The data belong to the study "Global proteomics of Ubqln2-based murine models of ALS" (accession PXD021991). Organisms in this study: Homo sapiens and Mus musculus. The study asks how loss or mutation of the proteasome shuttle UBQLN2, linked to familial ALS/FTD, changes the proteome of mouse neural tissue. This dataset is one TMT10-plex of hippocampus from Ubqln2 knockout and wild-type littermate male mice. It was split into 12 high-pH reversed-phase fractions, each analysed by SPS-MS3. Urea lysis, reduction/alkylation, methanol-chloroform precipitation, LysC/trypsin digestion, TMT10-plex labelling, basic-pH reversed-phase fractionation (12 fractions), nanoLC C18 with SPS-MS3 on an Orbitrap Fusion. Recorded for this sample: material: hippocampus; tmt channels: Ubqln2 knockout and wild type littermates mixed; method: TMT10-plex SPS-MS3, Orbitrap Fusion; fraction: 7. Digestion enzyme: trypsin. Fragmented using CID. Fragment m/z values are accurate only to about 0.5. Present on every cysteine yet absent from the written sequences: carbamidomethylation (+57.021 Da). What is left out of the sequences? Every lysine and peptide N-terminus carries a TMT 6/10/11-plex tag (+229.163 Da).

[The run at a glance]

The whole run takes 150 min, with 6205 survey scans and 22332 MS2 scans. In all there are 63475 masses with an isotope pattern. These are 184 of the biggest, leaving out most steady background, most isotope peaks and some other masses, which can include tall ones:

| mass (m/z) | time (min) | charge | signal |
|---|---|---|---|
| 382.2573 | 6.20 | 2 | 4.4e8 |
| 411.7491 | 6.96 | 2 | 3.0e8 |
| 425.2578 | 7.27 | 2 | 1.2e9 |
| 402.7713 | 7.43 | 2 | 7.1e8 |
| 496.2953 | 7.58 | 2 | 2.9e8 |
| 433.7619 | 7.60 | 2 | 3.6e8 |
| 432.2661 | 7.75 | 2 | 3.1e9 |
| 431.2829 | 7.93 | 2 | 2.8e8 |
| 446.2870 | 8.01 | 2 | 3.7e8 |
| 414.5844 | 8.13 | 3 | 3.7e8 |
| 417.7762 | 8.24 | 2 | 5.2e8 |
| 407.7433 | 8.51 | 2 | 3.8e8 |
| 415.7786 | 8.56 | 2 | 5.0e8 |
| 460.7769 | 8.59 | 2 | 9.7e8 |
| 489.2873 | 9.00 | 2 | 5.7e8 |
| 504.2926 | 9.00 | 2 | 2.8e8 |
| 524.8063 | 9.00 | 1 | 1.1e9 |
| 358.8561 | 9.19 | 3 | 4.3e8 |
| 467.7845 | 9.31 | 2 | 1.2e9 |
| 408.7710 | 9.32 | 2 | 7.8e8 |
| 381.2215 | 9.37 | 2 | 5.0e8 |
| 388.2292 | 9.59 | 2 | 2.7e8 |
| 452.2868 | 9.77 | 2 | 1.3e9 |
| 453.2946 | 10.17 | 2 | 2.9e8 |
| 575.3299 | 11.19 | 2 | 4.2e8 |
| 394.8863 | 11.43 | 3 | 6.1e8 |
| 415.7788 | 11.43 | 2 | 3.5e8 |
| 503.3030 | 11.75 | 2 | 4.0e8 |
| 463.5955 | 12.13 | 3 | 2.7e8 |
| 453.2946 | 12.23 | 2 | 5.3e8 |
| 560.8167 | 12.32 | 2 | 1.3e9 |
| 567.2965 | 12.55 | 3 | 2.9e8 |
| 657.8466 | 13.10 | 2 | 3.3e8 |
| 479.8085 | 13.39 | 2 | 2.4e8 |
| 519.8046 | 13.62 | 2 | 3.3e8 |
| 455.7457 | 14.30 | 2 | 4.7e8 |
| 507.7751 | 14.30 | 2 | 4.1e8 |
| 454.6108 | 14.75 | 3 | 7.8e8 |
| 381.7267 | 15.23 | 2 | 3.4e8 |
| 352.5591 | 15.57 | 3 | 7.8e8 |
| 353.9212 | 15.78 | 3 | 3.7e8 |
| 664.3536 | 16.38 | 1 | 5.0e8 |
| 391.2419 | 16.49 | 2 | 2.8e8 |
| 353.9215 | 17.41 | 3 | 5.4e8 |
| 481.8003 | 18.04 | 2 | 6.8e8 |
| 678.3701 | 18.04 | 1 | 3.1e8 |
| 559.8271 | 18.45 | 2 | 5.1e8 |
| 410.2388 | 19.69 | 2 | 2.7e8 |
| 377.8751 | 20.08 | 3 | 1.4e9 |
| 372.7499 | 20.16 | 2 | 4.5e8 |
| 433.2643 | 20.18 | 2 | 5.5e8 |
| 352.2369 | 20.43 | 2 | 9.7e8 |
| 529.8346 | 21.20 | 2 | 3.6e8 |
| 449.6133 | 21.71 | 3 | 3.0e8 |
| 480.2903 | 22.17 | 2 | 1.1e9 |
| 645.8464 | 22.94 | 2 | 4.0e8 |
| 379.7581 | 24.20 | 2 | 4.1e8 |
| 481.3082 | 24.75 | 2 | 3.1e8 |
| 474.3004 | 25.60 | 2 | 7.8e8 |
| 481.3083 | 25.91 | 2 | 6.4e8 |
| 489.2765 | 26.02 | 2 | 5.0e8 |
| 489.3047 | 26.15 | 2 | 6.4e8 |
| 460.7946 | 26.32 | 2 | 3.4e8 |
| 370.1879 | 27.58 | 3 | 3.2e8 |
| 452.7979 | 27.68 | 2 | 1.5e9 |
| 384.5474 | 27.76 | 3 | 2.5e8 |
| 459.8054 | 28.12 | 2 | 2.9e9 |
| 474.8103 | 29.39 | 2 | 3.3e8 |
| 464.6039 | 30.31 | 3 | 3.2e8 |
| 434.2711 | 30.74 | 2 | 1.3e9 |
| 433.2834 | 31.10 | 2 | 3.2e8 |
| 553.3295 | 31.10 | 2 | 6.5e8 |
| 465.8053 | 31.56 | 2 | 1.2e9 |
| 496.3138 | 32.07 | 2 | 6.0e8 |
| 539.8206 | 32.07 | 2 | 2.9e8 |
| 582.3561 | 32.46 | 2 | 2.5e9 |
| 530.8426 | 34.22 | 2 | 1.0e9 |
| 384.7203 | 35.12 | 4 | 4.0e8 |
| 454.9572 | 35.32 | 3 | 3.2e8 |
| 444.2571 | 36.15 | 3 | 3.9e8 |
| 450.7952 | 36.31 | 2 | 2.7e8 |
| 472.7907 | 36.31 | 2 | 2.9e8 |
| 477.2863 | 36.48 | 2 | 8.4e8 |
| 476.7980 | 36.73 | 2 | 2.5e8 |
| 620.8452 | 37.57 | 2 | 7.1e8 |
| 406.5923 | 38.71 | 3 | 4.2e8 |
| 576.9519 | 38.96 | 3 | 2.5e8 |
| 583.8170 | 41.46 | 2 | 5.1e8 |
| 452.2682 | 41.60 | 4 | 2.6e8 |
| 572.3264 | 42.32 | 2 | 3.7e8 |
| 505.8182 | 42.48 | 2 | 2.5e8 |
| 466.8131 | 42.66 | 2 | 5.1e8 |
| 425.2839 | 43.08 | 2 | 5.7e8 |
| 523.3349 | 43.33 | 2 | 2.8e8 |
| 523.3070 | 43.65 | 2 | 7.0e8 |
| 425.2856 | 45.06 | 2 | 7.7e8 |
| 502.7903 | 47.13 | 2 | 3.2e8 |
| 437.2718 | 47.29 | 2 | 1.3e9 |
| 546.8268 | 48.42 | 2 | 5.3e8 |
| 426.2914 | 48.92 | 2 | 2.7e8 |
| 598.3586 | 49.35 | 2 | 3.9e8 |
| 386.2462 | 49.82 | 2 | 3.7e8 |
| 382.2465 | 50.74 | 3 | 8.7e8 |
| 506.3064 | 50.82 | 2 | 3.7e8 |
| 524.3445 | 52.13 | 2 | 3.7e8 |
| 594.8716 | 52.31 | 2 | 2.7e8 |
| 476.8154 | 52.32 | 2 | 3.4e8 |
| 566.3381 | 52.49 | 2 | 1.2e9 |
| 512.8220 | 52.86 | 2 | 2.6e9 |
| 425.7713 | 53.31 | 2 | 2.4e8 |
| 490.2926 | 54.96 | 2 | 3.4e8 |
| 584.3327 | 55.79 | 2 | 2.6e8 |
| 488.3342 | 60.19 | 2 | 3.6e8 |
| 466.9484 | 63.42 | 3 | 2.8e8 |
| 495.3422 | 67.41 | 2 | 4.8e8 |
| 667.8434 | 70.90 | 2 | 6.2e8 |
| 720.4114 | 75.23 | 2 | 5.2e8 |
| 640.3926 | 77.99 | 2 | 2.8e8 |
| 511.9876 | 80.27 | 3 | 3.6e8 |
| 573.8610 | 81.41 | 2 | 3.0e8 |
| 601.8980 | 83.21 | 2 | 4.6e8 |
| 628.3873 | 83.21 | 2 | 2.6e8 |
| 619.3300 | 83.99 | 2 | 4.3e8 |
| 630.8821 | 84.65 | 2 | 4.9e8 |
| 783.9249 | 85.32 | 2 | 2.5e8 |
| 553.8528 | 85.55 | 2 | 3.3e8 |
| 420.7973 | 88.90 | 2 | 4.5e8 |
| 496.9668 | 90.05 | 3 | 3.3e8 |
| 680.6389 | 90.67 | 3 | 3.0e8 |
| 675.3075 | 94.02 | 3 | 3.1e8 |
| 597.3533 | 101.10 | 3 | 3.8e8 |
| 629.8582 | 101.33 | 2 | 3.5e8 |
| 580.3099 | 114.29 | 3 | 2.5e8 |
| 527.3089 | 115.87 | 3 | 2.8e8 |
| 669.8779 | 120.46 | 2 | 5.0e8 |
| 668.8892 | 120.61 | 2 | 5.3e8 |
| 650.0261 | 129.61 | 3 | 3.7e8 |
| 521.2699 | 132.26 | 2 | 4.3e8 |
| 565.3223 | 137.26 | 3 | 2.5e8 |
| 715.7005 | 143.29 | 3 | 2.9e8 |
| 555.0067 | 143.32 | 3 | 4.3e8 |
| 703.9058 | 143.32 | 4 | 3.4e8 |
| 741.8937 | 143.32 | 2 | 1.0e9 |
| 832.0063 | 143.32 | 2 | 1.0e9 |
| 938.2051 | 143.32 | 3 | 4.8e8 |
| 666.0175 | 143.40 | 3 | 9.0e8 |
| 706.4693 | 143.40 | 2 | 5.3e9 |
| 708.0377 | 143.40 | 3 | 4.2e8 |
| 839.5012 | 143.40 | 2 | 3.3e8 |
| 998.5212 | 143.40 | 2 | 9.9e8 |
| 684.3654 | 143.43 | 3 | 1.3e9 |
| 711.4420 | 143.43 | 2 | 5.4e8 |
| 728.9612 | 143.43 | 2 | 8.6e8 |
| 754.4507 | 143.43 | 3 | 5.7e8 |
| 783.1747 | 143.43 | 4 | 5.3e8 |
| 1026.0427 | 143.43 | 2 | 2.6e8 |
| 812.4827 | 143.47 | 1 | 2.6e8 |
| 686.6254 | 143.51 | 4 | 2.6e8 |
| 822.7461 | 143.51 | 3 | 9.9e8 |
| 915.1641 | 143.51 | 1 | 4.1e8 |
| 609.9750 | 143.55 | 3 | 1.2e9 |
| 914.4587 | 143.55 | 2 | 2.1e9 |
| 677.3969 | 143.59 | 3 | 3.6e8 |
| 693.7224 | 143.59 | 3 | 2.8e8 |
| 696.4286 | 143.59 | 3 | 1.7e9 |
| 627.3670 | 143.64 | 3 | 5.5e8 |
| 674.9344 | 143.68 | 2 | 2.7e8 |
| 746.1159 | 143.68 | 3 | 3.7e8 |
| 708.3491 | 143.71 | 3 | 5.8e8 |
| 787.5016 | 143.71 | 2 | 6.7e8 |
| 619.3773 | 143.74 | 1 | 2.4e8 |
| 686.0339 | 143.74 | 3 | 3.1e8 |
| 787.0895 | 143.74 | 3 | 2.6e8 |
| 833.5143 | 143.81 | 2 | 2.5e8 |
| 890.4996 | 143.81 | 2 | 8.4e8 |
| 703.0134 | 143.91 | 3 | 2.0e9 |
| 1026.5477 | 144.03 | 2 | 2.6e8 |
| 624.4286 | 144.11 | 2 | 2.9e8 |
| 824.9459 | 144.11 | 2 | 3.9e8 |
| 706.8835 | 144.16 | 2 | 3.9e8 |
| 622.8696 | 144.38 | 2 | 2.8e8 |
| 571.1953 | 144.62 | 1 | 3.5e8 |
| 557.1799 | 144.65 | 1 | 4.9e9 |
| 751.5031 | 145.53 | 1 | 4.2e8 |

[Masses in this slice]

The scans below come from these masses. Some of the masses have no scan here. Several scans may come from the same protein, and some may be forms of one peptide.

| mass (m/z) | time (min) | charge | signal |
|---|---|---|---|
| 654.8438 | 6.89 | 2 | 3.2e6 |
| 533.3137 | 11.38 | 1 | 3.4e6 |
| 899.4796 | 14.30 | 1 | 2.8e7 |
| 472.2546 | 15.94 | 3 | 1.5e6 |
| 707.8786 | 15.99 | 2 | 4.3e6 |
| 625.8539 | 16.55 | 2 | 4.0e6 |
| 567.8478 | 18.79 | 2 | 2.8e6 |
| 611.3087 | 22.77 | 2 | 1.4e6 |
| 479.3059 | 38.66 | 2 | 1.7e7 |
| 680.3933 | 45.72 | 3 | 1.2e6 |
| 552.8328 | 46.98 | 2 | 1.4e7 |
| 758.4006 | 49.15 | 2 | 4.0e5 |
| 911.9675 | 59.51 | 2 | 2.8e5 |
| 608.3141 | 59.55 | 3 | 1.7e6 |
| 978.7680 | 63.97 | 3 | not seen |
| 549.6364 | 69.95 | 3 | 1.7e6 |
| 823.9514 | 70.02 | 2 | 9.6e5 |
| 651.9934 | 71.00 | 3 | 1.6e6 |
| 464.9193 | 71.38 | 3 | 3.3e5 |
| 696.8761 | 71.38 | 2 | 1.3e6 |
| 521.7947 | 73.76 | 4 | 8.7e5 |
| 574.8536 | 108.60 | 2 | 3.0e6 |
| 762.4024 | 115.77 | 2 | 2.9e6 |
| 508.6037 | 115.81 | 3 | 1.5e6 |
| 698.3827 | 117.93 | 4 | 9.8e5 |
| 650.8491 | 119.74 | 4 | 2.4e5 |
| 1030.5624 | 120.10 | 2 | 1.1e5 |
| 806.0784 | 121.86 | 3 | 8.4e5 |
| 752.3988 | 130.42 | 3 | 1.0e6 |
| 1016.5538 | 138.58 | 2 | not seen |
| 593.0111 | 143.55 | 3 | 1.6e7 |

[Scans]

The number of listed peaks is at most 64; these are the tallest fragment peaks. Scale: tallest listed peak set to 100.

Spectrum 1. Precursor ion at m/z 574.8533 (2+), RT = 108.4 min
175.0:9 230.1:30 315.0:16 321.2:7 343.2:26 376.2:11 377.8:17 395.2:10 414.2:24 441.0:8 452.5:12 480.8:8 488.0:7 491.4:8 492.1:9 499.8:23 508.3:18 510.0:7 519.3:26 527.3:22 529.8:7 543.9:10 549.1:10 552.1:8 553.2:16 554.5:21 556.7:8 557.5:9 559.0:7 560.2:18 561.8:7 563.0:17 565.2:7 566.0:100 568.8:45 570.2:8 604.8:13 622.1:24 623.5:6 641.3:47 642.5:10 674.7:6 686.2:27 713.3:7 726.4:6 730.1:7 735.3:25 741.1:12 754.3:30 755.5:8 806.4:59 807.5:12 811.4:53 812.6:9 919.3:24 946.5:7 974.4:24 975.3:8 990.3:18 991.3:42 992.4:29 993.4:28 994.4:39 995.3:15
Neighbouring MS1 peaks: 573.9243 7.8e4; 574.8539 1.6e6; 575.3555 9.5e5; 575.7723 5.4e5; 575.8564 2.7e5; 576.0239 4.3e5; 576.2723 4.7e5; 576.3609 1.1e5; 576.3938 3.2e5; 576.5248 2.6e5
Peaks accounted for: {"precursor-H2O++": 566.0, "y7": 806.4, "b6": 811.4, "b4": 641.3, "b5": 754.3, "b1": 343.2, "y6": 735.3, "b7": 974.4, "b2": 414.2, "y5": 622.1, "b3": 527.3, "y4": 508.3, "a1": 315.0, "y7 13C": 807.5, "y3": 395.2, "y1": 175.0, "b6 13C": 812.6, "b7 13C": 975.3, "a7": 946.5, "a5": 726.4, "b4-H2O": 623.5}
Peptide: LAINLGYR
Chance of being right: 0.99

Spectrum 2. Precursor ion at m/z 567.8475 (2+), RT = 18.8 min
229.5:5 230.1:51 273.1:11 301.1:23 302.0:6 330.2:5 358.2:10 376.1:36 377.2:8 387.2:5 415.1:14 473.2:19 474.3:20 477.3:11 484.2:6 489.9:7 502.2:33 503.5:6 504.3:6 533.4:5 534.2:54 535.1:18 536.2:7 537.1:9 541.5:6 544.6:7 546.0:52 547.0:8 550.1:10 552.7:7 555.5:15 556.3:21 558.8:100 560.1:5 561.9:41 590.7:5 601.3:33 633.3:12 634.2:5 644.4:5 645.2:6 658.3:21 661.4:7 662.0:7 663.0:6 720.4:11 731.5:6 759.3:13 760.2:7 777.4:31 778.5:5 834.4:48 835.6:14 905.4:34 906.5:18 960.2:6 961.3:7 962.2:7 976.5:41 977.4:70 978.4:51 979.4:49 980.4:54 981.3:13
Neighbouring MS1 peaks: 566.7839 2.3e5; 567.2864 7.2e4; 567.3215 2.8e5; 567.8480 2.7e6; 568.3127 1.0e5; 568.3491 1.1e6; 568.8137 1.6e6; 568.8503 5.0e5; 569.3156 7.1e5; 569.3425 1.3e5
Peaks accounted for: {"precursor-H2O++": 558.8, "y3": 534.2, "y7": 834.4, "y1": 376.1, "b5": 601.3, "b4": 502.2, "y6": 777.4, "b1": 301.1, "b6": 658.3, "y3 13C": 535.1, "b3": 415.1, "b7": 759.3, "y4": 633.3, "a1": 273.1, "y2": 477.3, "y5": 720.4, "b2": 358.2, "y1 13C": 377.2, "b7 13C": 760.2, "b4-H2O": 484.2, "a7": 731.5, "y4 13C": 634.2, "a2": 330.2, "y6 13C": 778.5, "a3": 387.2}
Peptide: AGGSVGTK
Chance of being right: 0.99

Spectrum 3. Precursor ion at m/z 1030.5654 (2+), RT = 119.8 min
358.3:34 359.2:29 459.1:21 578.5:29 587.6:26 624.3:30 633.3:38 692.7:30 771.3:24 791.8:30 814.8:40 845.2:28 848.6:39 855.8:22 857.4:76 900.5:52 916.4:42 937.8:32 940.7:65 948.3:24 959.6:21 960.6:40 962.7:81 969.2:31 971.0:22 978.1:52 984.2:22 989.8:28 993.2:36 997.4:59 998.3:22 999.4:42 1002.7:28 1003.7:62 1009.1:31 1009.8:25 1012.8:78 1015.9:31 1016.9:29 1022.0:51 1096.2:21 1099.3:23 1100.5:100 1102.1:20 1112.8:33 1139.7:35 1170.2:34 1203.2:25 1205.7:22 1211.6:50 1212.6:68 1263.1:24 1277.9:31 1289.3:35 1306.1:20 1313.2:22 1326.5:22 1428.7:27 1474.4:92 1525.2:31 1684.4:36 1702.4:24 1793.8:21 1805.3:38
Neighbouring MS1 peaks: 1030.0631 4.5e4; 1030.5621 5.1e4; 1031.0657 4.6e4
Peaks accounted for: {"b8": 1100.5, "b6": 900.5, "y7": 960.6, "y4": 633.3, "y1-H2O": 358.3, "b4-H2O": 624.3, "b5": 771.3, "b10": 1326.5}
Peptide: ELGIEESLPETAADK
Chance of being right: 0.95

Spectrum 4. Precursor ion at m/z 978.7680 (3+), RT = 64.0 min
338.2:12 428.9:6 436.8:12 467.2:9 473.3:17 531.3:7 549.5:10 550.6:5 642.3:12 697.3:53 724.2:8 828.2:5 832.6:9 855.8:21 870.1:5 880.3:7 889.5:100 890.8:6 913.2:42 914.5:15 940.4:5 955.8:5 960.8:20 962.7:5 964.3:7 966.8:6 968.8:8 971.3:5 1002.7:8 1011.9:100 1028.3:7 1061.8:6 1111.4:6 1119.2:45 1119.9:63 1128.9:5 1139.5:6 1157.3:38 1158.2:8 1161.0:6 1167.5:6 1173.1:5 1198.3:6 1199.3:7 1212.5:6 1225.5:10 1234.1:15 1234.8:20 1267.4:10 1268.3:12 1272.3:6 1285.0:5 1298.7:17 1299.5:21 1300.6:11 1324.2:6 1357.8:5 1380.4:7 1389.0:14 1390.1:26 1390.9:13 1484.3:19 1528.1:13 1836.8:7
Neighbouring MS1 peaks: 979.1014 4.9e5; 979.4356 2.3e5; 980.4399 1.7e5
Peaks accounted for: {"b15++": 889.5, "b17++": 1011.9, "b19++": 1119.9, "y5": 697.3, "y7": 913.2, "y9": 1157.3, "b22++": 1299.5, "b21++": 1234.8, "y22++": 1268.3, "b11++": 642.3, "y2": 338.2, "b7++": 436.8, "b21-H2O++": 1225.5, "y3": 467.2, "b12++": 724.2, "y9 13C": 1158.2, "y15": 1836.8, "y8": 1028.3, "b3": 531.3, "b15-H2O++": 880.3, "b23++": 1380.4, "y10": 1272.3, "b18++": 1061.8, "b20-H2O++": 1161.0, "y9-H2O": 1139.5}
Peptide: GLMAGGRPEGQYSEDEDTDTEEYR
Chance of being right: 0.99

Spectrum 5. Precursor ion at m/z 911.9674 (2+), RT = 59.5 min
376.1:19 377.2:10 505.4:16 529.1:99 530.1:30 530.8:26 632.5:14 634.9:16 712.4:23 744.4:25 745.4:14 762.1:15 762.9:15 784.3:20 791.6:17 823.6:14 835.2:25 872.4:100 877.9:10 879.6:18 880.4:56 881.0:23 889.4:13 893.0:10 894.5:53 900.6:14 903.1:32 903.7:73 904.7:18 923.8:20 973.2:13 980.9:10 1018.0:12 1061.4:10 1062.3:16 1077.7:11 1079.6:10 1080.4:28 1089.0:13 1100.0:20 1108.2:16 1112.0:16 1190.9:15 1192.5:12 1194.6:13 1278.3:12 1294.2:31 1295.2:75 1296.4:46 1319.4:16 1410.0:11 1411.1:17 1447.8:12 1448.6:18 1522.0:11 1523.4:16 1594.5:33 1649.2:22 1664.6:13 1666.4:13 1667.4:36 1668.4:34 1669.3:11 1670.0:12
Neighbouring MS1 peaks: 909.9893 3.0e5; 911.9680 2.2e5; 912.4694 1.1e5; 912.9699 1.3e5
Peaks accounted for: {"b3": 529.1, "precursor-NH3++": 903.7, "precursor-H2O++": 903.1, "y9": 1294.2, "b3 13C": 530.1, "b5": 744.4, "b6-NH3": 784.3, "y1": 376.1, "y2": 505.4, "y7-NH3": 1062.3, "y4 or y11++": 762.1, "b5 13C": 745.4, "y7": 1079.6, "b8": 1061.4}
Peptide: AIDTNGMEEQEK
Chance of being right: 0.99

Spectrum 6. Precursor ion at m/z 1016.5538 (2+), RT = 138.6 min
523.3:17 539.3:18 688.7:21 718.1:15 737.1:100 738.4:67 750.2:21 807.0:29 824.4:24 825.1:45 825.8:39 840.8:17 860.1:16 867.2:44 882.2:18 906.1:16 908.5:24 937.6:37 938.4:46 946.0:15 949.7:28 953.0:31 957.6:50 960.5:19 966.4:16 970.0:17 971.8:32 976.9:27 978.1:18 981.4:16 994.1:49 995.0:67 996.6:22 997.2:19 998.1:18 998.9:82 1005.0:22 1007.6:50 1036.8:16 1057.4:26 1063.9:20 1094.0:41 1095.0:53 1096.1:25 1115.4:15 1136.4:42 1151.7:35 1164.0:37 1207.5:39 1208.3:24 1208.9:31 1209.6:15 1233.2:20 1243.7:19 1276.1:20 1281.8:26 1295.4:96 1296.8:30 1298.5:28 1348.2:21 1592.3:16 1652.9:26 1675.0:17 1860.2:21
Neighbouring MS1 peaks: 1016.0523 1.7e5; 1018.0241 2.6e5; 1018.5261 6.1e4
Peaks accounted for: {"y4": 737.1, "b8": 1207.5, "y6": 937.6, "y5": 824.4, "b8 13C": 1208.3, "y2": 539.3, "y7": 1036.8, "b4": 718.1}
Peptide: SQSWYNVLSPTYK isolated at M+1
Chance of being right: 0.99

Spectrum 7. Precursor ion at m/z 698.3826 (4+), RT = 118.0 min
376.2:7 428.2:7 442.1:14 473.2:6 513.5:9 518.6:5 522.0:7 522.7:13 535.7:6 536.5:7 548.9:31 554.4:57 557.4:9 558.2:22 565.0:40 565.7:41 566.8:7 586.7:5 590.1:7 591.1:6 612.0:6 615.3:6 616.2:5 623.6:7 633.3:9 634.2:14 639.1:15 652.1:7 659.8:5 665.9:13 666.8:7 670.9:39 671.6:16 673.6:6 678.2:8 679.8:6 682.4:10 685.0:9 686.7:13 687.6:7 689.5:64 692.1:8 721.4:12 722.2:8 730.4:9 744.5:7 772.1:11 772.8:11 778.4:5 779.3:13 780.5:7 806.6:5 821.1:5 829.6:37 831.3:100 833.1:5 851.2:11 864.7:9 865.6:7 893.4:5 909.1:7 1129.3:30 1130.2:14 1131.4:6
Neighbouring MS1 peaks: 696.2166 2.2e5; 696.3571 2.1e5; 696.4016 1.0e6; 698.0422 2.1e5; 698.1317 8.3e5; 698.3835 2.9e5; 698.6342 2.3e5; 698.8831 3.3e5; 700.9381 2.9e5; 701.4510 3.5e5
Peaks accounted for: {"b12++": 831.3, "y10++": 565.7, "y13++": 829.6, "y12++": 772.8, "a3": 513.5, "y5": 678.2}
Peptide: VLVATCTSANGKPPSAVSWETR isolated at M+1
Chance of being right: 0.40
Lower-ranked matches: other [0.60]

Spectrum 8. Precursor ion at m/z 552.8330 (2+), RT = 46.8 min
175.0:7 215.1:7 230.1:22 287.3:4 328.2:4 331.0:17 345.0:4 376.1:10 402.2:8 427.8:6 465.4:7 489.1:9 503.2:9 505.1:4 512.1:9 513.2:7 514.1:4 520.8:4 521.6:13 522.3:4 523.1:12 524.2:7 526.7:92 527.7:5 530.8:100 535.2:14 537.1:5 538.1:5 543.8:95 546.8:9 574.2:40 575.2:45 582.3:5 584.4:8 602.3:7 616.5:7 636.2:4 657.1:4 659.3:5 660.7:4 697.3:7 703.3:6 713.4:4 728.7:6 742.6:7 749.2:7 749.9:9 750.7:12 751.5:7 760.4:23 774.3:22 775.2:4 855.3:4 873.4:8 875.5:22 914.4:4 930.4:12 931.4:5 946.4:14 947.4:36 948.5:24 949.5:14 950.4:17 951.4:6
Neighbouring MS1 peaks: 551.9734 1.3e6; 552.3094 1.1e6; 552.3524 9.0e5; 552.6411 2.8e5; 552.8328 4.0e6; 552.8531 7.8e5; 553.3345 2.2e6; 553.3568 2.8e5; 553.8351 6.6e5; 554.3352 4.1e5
Peaks accounted for: {"precursor-H2O++": 543.8, "a4": 574.2, "b6": 760.4, "y8": 774.3, "b1": 331.0, "b8": 930.4, "b3": 489.1, "y5": 503.2, "b2": 402.2, "b7": 873.4, "y1": 175.0, "b4": 602.3, "y7": 703.3, "b8 13C": 931.4, "b5": 659.3, "y8 13C": 775.2, "b7-H2O": 855.3, "y3": 345.0}
Peptide: TASIGTLGR
Chance of being right: 0.99

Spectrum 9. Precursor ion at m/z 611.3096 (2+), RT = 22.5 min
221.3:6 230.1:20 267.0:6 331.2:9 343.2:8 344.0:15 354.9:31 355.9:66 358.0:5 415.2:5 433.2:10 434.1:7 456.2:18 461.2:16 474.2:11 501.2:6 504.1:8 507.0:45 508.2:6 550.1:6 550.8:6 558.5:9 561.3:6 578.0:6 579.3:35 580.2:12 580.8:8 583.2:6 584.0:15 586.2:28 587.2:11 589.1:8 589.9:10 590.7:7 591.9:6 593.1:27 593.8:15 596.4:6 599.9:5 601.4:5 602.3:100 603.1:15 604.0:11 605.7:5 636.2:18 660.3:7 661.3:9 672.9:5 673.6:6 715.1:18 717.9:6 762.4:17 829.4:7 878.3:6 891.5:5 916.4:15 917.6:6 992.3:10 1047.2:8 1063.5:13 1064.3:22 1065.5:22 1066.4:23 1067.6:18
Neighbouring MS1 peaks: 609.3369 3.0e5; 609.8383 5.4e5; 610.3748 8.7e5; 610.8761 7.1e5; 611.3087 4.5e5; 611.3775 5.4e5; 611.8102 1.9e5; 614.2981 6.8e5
Peaks accounted for: {"precursor-H2O++": 602.3, "y5": 507.0, "b3": 586.2, "y6": 636.2, "b4": 715.1, "b7": 916.4, "b1": 344.0, "b3 13C": 587.2, "b8": 1047.2, "b6": 829.4, "y8": 878.3, "y5 13C": 508.2, "b7 13C": 917.6}
Peptide: NLEEGGSMR
Chance of being right: 0.98

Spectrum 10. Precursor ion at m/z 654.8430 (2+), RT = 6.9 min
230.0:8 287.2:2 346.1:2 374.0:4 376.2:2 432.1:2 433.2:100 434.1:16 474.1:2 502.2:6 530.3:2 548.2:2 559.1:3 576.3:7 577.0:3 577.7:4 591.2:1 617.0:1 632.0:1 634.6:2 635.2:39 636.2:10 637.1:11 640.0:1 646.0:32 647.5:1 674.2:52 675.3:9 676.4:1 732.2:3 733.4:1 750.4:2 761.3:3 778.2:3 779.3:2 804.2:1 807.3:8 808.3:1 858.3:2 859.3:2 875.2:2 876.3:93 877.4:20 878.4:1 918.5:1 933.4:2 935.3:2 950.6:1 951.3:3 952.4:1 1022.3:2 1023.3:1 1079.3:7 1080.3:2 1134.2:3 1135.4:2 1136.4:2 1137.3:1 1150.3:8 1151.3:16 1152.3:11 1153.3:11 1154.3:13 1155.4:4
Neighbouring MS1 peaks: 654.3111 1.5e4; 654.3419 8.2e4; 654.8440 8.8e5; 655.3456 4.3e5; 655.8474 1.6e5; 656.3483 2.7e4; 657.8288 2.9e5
Peaks accounted for: {"y2": 433.2, "b7": 876.3, "b5": 674.2, "y4": 635.2, "precursor-H2O++": 646.0, "b7 13C": 877.4, "y2 13C": 434.1, "y4 13C": 636.2, "b5 13C": 675.3, "y6": 807.3, "b3": 502.2, "b4": 559.1, "b6": 761.3, "y5-H2O": 732.2, "b8": 933.4, "y3": 548.2, "y8": 1022.3, "y3-H2O": 530.3, "a2": 346.1, "b7-NH3": 859.3, "y5": 750.4, "b7-H2O": 858.3, "y1": 376.2, "y6 13C": 808.3, "y5-H2O 13C": 733.4, "y8 13C": 1023.3}
Peptide: GSQGDSDGK
Chance of being right: 0.99

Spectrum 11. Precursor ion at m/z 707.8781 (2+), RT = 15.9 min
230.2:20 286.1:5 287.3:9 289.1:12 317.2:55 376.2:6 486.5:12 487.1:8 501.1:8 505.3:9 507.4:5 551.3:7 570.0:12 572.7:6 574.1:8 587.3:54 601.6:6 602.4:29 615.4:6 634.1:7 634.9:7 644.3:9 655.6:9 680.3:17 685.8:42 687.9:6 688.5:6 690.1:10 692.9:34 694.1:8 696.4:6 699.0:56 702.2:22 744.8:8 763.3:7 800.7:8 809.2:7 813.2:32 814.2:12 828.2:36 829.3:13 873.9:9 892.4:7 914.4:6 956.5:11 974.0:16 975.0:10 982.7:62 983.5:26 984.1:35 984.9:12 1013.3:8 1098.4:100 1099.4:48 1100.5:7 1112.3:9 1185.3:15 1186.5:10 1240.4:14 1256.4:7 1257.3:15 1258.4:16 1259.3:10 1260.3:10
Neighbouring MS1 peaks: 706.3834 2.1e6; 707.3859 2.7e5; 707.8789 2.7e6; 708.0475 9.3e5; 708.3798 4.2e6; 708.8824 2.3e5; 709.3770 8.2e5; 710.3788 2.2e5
Peaks accounted for: {"y10": 1098.4, "precursor-H2O++": 699.0, "b1": 317.2, "y5": 587.3, "y10 13C": 1099.4, "b6": 828.2, "y7": 813.2, "b4": 602.4, "b10": 1240.4, "b6 13C": 829.3, "a1": 289.1, "y7 13C": 814.2, "b7": 956.5, "b9": 1112.3, "b3": 501.1, "a4": 574.1, "b8": 1013.3, "y8": 914.4, "y2-NH3": 286.1}
Peptide: SPSTPEQGVQR
Chance of being right: 0.99

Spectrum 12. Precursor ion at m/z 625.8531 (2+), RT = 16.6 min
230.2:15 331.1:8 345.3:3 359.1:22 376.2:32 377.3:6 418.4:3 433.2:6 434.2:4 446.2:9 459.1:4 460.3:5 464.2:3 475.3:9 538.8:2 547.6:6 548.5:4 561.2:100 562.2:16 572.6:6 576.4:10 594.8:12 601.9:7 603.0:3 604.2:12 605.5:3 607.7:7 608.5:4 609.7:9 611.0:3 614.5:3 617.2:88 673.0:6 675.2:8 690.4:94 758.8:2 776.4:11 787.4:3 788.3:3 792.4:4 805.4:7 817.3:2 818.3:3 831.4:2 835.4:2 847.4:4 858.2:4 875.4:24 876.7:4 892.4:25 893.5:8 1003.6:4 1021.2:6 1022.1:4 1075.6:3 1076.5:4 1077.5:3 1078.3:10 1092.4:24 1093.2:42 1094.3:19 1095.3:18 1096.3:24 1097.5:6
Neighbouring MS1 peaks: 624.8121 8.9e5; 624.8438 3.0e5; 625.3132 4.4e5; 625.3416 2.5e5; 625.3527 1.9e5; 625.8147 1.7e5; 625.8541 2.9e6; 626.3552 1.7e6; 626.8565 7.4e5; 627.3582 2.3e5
Peaks accounted for: {"b3": 561.2, "y4": 690.4, "precursor-H2O++": 617.2, "y1": 376.2, "y6": 892.4, "b6": 875.4, "b1": 359.1, "b3 13C": 562.2, "b5": 776.4, "y3": 576.4, "y2": 475.3, "b2": 446.2, "y6 13C": 893.5, "b4": 675.2, "a1": 331.1, "y5": 805.4, "y1 13C": 377.3, "b6-NH3": 858.2, "a6": 847.4, "y5-NH3": 788.3, "y5-H2O": 787.4}
Peptide: ESDNTVK
Chance of being right: 0.99

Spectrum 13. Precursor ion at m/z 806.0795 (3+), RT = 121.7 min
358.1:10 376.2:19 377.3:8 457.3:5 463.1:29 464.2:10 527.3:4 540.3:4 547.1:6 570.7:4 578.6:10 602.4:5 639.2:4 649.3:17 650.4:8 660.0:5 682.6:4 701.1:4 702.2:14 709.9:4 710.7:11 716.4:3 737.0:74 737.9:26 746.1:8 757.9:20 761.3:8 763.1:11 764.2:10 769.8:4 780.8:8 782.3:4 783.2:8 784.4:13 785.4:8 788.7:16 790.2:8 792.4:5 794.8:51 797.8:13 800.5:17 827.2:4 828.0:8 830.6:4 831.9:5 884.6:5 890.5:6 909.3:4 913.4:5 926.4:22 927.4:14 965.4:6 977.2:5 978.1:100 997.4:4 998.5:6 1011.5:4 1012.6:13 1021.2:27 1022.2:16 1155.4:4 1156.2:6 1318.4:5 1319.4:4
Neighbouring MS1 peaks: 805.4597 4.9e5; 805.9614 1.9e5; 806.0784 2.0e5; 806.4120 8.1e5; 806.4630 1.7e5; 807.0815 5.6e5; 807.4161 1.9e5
Peaks accounted for: {"b12-H2O++": 737.0, "y2": 463.1, "b16++ or y16-H2O++": 1021.2, "y5": 926.4, "y1": 376.2, "y3": 649.3, "y5 13C": 927.4, "b11++": 710.7, "y2 13C": 464.2, "b9++": 578.6, "b1": 358.1, "y3 13C": 650.4, "b7": 913.4, "b10": 1318.4, "b10 13C": 1319.4, "b9": 1155.4, "y6": 997.4}
Peptide: QPGESNALEYTAYNWSK
Chance of being right: 0.99

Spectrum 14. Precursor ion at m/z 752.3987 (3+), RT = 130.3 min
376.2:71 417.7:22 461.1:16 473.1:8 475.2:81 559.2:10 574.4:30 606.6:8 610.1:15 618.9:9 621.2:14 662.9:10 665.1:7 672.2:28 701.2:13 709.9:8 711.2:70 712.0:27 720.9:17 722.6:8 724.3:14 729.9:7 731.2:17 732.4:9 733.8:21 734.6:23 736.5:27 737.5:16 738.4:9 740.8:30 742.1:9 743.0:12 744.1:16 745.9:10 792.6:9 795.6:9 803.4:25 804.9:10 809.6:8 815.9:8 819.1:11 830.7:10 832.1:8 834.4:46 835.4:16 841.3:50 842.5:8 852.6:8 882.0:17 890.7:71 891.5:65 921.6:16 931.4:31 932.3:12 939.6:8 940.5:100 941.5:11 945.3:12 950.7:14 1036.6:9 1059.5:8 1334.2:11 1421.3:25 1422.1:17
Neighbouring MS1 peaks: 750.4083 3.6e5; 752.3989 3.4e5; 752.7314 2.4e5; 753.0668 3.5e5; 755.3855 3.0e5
Peaks accounted for: {"b14++": 940.5, "y2": 475.2, "b13++": 890.7, "y1": 376.2, "b10++": 711.2, "b12++": 841.3, "y5": 834.4, "b6": 931.4, "y3": 574.4, "b4": 672.2, "b5": 803.4, "y5++": 417.7, "b13-H2O++": 882.0, "y6": 921.6, "y5 13C": 835.4, "b8++": 610.1, "b6 13C": 932.3, "b3": 559.2, "y9++": 662.9, "y7": 1036.6, "y11++": 792.6, "b7": 1059.5, "b12-H2O++": 832.1}
Peptide: EISIMQQCDSPYVVK
Chance of being right: 0.99

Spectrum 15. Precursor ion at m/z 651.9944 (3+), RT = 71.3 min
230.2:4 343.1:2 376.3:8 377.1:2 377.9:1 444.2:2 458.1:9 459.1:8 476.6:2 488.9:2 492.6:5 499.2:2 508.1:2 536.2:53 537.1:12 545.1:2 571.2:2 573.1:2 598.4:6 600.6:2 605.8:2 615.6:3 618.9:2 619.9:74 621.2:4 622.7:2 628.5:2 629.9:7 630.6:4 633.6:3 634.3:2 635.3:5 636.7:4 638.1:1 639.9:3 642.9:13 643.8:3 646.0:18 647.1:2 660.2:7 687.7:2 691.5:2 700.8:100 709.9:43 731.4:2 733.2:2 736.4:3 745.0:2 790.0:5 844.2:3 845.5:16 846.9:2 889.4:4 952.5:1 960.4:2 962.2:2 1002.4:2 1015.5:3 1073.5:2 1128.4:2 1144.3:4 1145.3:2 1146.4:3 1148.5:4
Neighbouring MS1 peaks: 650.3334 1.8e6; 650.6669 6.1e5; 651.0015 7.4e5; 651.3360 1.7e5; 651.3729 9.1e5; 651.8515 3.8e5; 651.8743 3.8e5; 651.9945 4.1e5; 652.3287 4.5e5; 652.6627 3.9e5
Peaks accounted for: {"b11-H2O++": 700.8, "y2": 536.2, "b11++": 709.9, "precursor-H2O+++": 646.0, "y2 13C": 537.1, "y1": 376.3, "y3": 635.3, "b6": 889.4, "y4": 736.4, "b7": 1002.4, "y1 13C": 377.1, "y6": 952.5}
Peptide: EEPCGSLSETVCK
Chance of being right: 0.50
Lower-ranked matches: EEPCGSISETVCK [0.50]

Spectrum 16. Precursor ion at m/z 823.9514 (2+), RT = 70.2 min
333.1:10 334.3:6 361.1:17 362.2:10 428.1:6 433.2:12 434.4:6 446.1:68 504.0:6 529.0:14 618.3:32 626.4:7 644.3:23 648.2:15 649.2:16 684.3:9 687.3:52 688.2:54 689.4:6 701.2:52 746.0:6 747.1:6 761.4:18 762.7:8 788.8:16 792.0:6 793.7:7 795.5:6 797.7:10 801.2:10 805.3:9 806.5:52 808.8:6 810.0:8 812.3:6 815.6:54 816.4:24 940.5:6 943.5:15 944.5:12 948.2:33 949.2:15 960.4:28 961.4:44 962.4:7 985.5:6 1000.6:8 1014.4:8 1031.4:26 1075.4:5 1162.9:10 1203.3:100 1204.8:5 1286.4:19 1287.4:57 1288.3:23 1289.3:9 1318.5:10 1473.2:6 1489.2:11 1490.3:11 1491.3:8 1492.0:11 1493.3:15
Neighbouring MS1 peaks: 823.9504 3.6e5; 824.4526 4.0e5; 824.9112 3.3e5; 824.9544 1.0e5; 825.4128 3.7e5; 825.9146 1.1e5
Peaks accounted for: {"b4": 687.3, "y8": 960.4, "y11++": 644.3, "y11": 1286.4, "y6": 761.4, "b1": 361.1, "y8-NH3": 943.5, "y5": 648.2, "y2": 433.2, "a1": 333.1, "y3": 504.0, "y9": 1075.4}
Peptide: MPNDQALGSAGK
Chance of being right: 0.99

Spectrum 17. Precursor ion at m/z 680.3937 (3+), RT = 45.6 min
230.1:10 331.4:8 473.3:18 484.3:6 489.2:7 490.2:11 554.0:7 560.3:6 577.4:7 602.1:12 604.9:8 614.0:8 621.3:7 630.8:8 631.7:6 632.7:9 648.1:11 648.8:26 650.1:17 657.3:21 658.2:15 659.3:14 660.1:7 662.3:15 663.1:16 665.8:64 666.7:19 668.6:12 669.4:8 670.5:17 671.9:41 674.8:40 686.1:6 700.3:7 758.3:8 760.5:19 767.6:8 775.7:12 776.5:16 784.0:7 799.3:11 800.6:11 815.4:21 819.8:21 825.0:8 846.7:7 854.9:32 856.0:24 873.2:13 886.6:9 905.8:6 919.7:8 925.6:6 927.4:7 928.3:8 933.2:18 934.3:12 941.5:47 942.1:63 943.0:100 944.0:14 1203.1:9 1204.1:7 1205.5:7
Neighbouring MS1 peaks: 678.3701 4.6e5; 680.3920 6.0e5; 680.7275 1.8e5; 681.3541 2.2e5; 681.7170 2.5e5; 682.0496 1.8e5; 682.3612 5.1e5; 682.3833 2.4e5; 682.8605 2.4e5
Peaks accounted for: {"precursor-H2O+++": 674.8, "y15++": 854.9, "y6": 815.4, "y4": 657.3, "y14++": 819.8, "y2": 473.3, "b8-H2O++": 490.2, "y10++": 614.0, "y5": 758.3, "b1": 331.4, "b3": 489.2, "b14++": 784.0, "y3": 560.3}
Peptide: TASPINSPARGTPSPK
Chance of being right: 0.45
Lower-ranked matches: TASPVNSPAR(+14.02)GTPSPK [0.40]; other [0.15]

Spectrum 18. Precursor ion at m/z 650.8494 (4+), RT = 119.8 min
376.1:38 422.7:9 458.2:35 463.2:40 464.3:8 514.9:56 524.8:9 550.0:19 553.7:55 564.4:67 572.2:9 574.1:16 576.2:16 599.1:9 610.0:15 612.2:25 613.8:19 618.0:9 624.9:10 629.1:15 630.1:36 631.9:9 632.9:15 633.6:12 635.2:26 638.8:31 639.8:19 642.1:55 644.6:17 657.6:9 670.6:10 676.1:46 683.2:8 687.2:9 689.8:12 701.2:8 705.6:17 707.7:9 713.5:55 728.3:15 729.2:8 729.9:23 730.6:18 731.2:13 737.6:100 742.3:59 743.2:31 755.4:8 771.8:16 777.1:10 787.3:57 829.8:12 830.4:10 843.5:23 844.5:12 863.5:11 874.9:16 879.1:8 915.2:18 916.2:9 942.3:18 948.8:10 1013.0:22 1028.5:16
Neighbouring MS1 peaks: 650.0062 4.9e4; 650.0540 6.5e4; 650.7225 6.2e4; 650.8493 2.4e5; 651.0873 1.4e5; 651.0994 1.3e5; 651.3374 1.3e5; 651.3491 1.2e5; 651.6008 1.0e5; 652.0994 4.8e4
Peaks accounted for: {"y13++": 737.6, "y14++": 787.3, "y15++": 843.5, "y11++": 613.8, "y9": 942.3, "y5": 574.1, "b8": 1028.5, "y12++": 657.6, "y6": 687.2}
Peptide: LGDSELALVCSQRPASLSQSPR
Chance of being right: 0.99

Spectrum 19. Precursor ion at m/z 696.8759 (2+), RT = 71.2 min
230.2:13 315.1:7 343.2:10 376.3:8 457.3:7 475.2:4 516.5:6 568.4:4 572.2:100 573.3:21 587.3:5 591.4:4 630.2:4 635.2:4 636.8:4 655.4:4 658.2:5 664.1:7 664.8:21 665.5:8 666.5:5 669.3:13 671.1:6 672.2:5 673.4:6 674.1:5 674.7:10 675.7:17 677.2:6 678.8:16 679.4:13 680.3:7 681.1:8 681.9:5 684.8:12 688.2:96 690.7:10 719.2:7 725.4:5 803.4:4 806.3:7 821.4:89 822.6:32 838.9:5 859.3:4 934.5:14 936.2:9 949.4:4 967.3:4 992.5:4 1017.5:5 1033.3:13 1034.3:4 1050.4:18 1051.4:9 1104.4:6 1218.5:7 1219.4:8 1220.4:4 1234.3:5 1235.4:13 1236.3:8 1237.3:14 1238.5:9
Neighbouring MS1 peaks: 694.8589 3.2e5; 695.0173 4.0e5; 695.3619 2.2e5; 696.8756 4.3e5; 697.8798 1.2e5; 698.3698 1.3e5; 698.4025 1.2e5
Peaks accounted for: {"b3": 572.2, "precursor-H2O++": 688.2, "y8": 821.4, "b3 13C": 573.3, "y10": 1050.4, "b7": 934.5, "b8 or y10-NH3": 1033.3, "b1": 343.2, "y10 13C": 1051.4, "y9": 936.2, "b10": 1218.5, "b4": 719.2, "b2": 457.3, "a1": 315.1, "b5": 806.3, "b9": 1104.4, "y6": 587.3, "b6-H2O": 859.3, "y8-H2O": 803.4}
Peptide: INDFSAGVANR
Chance of being right: 0.99

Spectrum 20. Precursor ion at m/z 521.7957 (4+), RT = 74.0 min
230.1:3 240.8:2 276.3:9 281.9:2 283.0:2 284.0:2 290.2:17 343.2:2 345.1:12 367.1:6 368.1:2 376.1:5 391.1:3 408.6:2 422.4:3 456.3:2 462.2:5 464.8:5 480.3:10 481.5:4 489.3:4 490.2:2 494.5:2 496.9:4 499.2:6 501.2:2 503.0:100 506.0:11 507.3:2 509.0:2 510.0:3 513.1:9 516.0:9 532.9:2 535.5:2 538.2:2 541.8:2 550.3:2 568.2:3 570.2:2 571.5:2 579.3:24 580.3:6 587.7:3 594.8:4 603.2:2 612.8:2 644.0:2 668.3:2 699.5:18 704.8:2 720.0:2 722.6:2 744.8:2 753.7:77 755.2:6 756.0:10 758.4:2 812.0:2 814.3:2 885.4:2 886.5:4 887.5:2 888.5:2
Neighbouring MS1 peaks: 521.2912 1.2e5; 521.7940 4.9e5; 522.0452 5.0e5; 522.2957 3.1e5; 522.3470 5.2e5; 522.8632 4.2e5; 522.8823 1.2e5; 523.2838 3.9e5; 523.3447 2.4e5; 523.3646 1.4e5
Peaks accounted for: {"y15+++": 503.0, "y15++": 753.7, "b3": 579.3, "b3++": 290.2, "b2": 480.3, "b3 13C": 580.3, "b1": 367.1, "b2 13C": 481.5, "y3": 391.1, "b1 13C": 368.1}
Peptide: HIVPAQVHVNGGALASER
Chance of being right: 0.85
Lower-ranked matches: other [0.15]

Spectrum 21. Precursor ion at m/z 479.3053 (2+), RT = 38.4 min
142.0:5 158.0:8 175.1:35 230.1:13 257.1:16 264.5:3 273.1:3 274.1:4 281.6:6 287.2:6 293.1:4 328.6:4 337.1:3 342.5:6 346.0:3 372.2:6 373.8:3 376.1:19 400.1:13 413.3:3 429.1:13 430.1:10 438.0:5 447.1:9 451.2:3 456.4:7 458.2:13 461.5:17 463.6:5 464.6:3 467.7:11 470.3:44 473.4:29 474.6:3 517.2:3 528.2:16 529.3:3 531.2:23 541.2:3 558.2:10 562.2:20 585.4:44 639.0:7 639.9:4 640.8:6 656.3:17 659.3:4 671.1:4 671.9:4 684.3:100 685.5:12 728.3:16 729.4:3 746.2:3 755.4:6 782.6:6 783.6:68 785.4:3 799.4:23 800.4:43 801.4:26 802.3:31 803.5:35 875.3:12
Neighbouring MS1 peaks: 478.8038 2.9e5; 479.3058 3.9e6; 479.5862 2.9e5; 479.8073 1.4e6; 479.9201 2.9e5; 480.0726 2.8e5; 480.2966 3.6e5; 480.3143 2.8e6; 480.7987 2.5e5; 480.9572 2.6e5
Peaks accounted for: {"b5": 684.3, "b6": 783.6, "b4": 585.4, "precursor-H2O++": 470.3, "y1": 175.1, "y2-NH3": 257.1, "b3": 528.2, "b2": 400.1, "b5 13C": 685.5, "y5": 558.2, "y1-NH3": 158.0, "b1": 287.2, "a2": 372.2, "a6": 755.4, "y2": 274.1, "b3 13C": 529.3, "y4-NH3": 413.3, "y5-NH3": 541.2}
Peptide: GIQGVVR
Chance of being right: 0.55
Lower-ranked matches: GLQGVVR [0.35]

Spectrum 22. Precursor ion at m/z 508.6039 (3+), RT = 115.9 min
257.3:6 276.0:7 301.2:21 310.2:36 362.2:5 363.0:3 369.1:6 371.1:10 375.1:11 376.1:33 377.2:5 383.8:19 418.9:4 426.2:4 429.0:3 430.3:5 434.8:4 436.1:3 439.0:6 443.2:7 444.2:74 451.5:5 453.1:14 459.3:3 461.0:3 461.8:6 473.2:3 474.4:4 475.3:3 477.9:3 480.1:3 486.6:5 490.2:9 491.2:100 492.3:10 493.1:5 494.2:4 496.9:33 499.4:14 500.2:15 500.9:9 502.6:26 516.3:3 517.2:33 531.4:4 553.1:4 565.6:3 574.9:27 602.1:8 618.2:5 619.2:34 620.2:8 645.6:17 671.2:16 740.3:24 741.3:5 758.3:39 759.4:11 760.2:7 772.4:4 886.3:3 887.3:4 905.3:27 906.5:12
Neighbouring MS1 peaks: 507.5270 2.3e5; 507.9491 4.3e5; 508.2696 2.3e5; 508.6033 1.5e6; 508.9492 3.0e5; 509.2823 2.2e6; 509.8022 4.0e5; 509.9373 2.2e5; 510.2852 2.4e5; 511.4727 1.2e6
Peaks accounted for: {"y2": 491.2, "b5-H2O++": 444.2, "b4": 758.3, "y3++": 310.2, "y3": 619.2, "b6++": 517.2, "y1": 376.1, "b5": 905.3, "b7++": 574.9, "precursor-H2O+++": 502.6, "b4-H2O": 740.3, "y4++": 383.8, "b3": 671.2, "b5++": 453.1, "b4 13C": 759.4, "y2 13C": 492.3, "b2-H2O": 490.2, "y3-NH3": 602.1, "y3 13C": 620.2, "y1 13C": 377.2, "b4-H2O 13C": 741.3, "a2": 480.1, "y2-H2O": 473.2}
Peptide: MFYSFQDK
Chance of being right: 0.95

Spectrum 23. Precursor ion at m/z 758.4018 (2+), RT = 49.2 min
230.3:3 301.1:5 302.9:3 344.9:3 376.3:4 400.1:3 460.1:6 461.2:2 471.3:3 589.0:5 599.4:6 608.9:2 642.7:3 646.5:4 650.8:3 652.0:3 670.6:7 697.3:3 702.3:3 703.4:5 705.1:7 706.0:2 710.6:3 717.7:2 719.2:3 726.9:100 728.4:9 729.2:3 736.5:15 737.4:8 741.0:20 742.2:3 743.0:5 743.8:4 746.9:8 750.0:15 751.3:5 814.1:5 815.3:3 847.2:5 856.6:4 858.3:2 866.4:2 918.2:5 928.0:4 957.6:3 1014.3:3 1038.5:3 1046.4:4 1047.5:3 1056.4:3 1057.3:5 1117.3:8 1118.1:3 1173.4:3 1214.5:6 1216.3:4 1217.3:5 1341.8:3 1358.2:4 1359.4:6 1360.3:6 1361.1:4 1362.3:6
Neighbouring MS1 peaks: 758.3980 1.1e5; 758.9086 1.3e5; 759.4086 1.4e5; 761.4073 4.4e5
Peaks accounted for: {"b2": 460.1, "b5-H2O": 847.2, "b3": 589.0, "b1": 344.9, "b4": 702.3, "y7": 1056.4, "b2 13C": 461.2}
Peptide: DDEIYSTSK
Chance of being right: 0.90

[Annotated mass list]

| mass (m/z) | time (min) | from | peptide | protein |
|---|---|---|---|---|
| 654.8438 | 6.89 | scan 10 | GSQGDSDGK | Efnb1 |
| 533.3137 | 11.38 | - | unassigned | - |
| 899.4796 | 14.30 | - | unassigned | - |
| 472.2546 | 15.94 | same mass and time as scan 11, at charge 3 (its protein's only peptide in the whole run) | SPSTPEQGVQR | Gramd1b (rests on one peptide) |
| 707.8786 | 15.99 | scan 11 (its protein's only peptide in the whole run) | SPSTPEQGVQR | Gramd1b (rests on one peptide) |
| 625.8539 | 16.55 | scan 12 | ESDNTVK | Efnb1 |
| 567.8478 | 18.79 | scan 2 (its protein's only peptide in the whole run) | AGGSVGTK | Gpr162 (rests on one peptide) |
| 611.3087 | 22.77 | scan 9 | NLEEGGSMR | Tns1 |
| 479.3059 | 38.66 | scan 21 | GIQGVVR (I or L uncertain) | Efr3a (or a close relative) |
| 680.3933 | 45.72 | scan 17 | TASPINSPARGTPSPK (only a guess) | - |
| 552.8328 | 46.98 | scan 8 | TASIGTLGR | Neo1 |
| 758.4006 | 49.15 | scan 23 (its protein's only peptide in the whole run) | DDEIYSTSK | N4bp2l2 (rests on one peptide) |
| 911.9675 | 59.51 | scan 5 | AIDTNGMEEQEK | Efr3a |
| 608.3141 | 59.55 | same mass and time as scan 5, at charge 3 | AIDTNGMEEQEK | Efr3a |
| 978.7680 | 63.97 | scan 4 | GLMAGGRPEGQYSEDEDTDTEEYR | Ric8a |
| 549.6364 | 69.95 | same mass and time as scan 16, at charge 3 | MPNDQALGSAGK | Neo1 |
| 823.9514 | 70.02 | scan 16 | MPNDQALGSAGK | Neo1 |
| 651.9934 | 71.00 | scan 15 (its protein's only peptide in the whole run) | EEPCGSLSETVCK (I or L uncertain) | Msl1 (rests on one peptide) |
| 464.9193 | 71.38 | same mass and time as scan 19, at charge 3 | INDFSAGVANR | Glul |
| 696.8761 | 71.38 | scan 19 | INDFSAGVANR | Glul |
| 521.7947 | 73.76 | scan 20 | HIVPAQVHVNGGALASER | Tns1 |
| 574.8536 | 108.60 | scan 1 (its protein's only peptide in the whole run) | LAINLGYR | Akr1e2 (rests on one peptide) |
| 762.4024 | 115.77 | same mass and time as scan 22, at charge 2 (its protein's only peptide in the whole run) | MFYSFQDK | Stk38 (or a close relative) (rests on one peptide) |
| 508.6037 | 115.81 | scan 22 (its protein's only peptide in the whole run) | MFYSFQDK | Stk38 (or a close relative) (rests on one peptide) |
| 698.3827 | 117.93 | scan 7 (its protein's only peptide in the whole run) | VLVATCTSANGKPPSAVSWETR isolated at M+1 (only a guess) | Nectin1, if the peptide is right (rests on one peptide) |
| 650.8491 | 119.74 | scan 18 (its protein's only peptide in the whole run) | LGDSELALVCSQRPASLSQSPR | Wdr91 (rests on one peptide) |
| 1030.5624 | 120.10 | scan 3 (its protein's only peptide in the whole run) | ELGIEESLPETAADK | Clock (rests on one peptide) |
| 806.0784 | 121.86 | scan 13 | QPGESNALEYTAYNWSK | Dock9 |
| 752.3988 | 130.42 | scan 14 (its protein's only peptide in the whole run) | EISIMQQCDSPYVVK | Stk3 (rests on one peptide) |
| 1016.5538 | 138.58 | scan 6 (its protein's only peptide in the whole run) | SQSWYNVLSPTYK isolated at M+1 | Gramd1b (rests on one peptide) |
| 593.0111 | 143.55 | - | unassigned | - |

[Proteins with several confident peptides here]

- Scans 5 and 21: 2 peptides of Protein EFR3 homolog A (Efr3a, Q8BG67). These scans cover residues 171-177 and 732-743 of its 819 residues. 1 of the peptides could also come from a close relative.
- Scans 6 and 11: 2 peptides of Protein Aster-B (Gramd1b, Q80TI0). These scans cover residues 53-63 and 80-92 of its 738 residues.
- Scans 8 and 16: 2 peptides of Neogenin (Neo1, P97798). These scans cover residues 1091-1102 and 1430-1438 of its 1492 residues.
- Scans 9 and 20: 2 peptides of Tensin-1 (Tns1, E9Q0S6). These scans cover residues 144-152 and 650-667 of its 1888 residues.
- Scans 10 and 12: 2 peptides of Ephrin-B1 (Efnb1, P52795). These scans cover residues 184-190 and 199-207 of its 345 residues.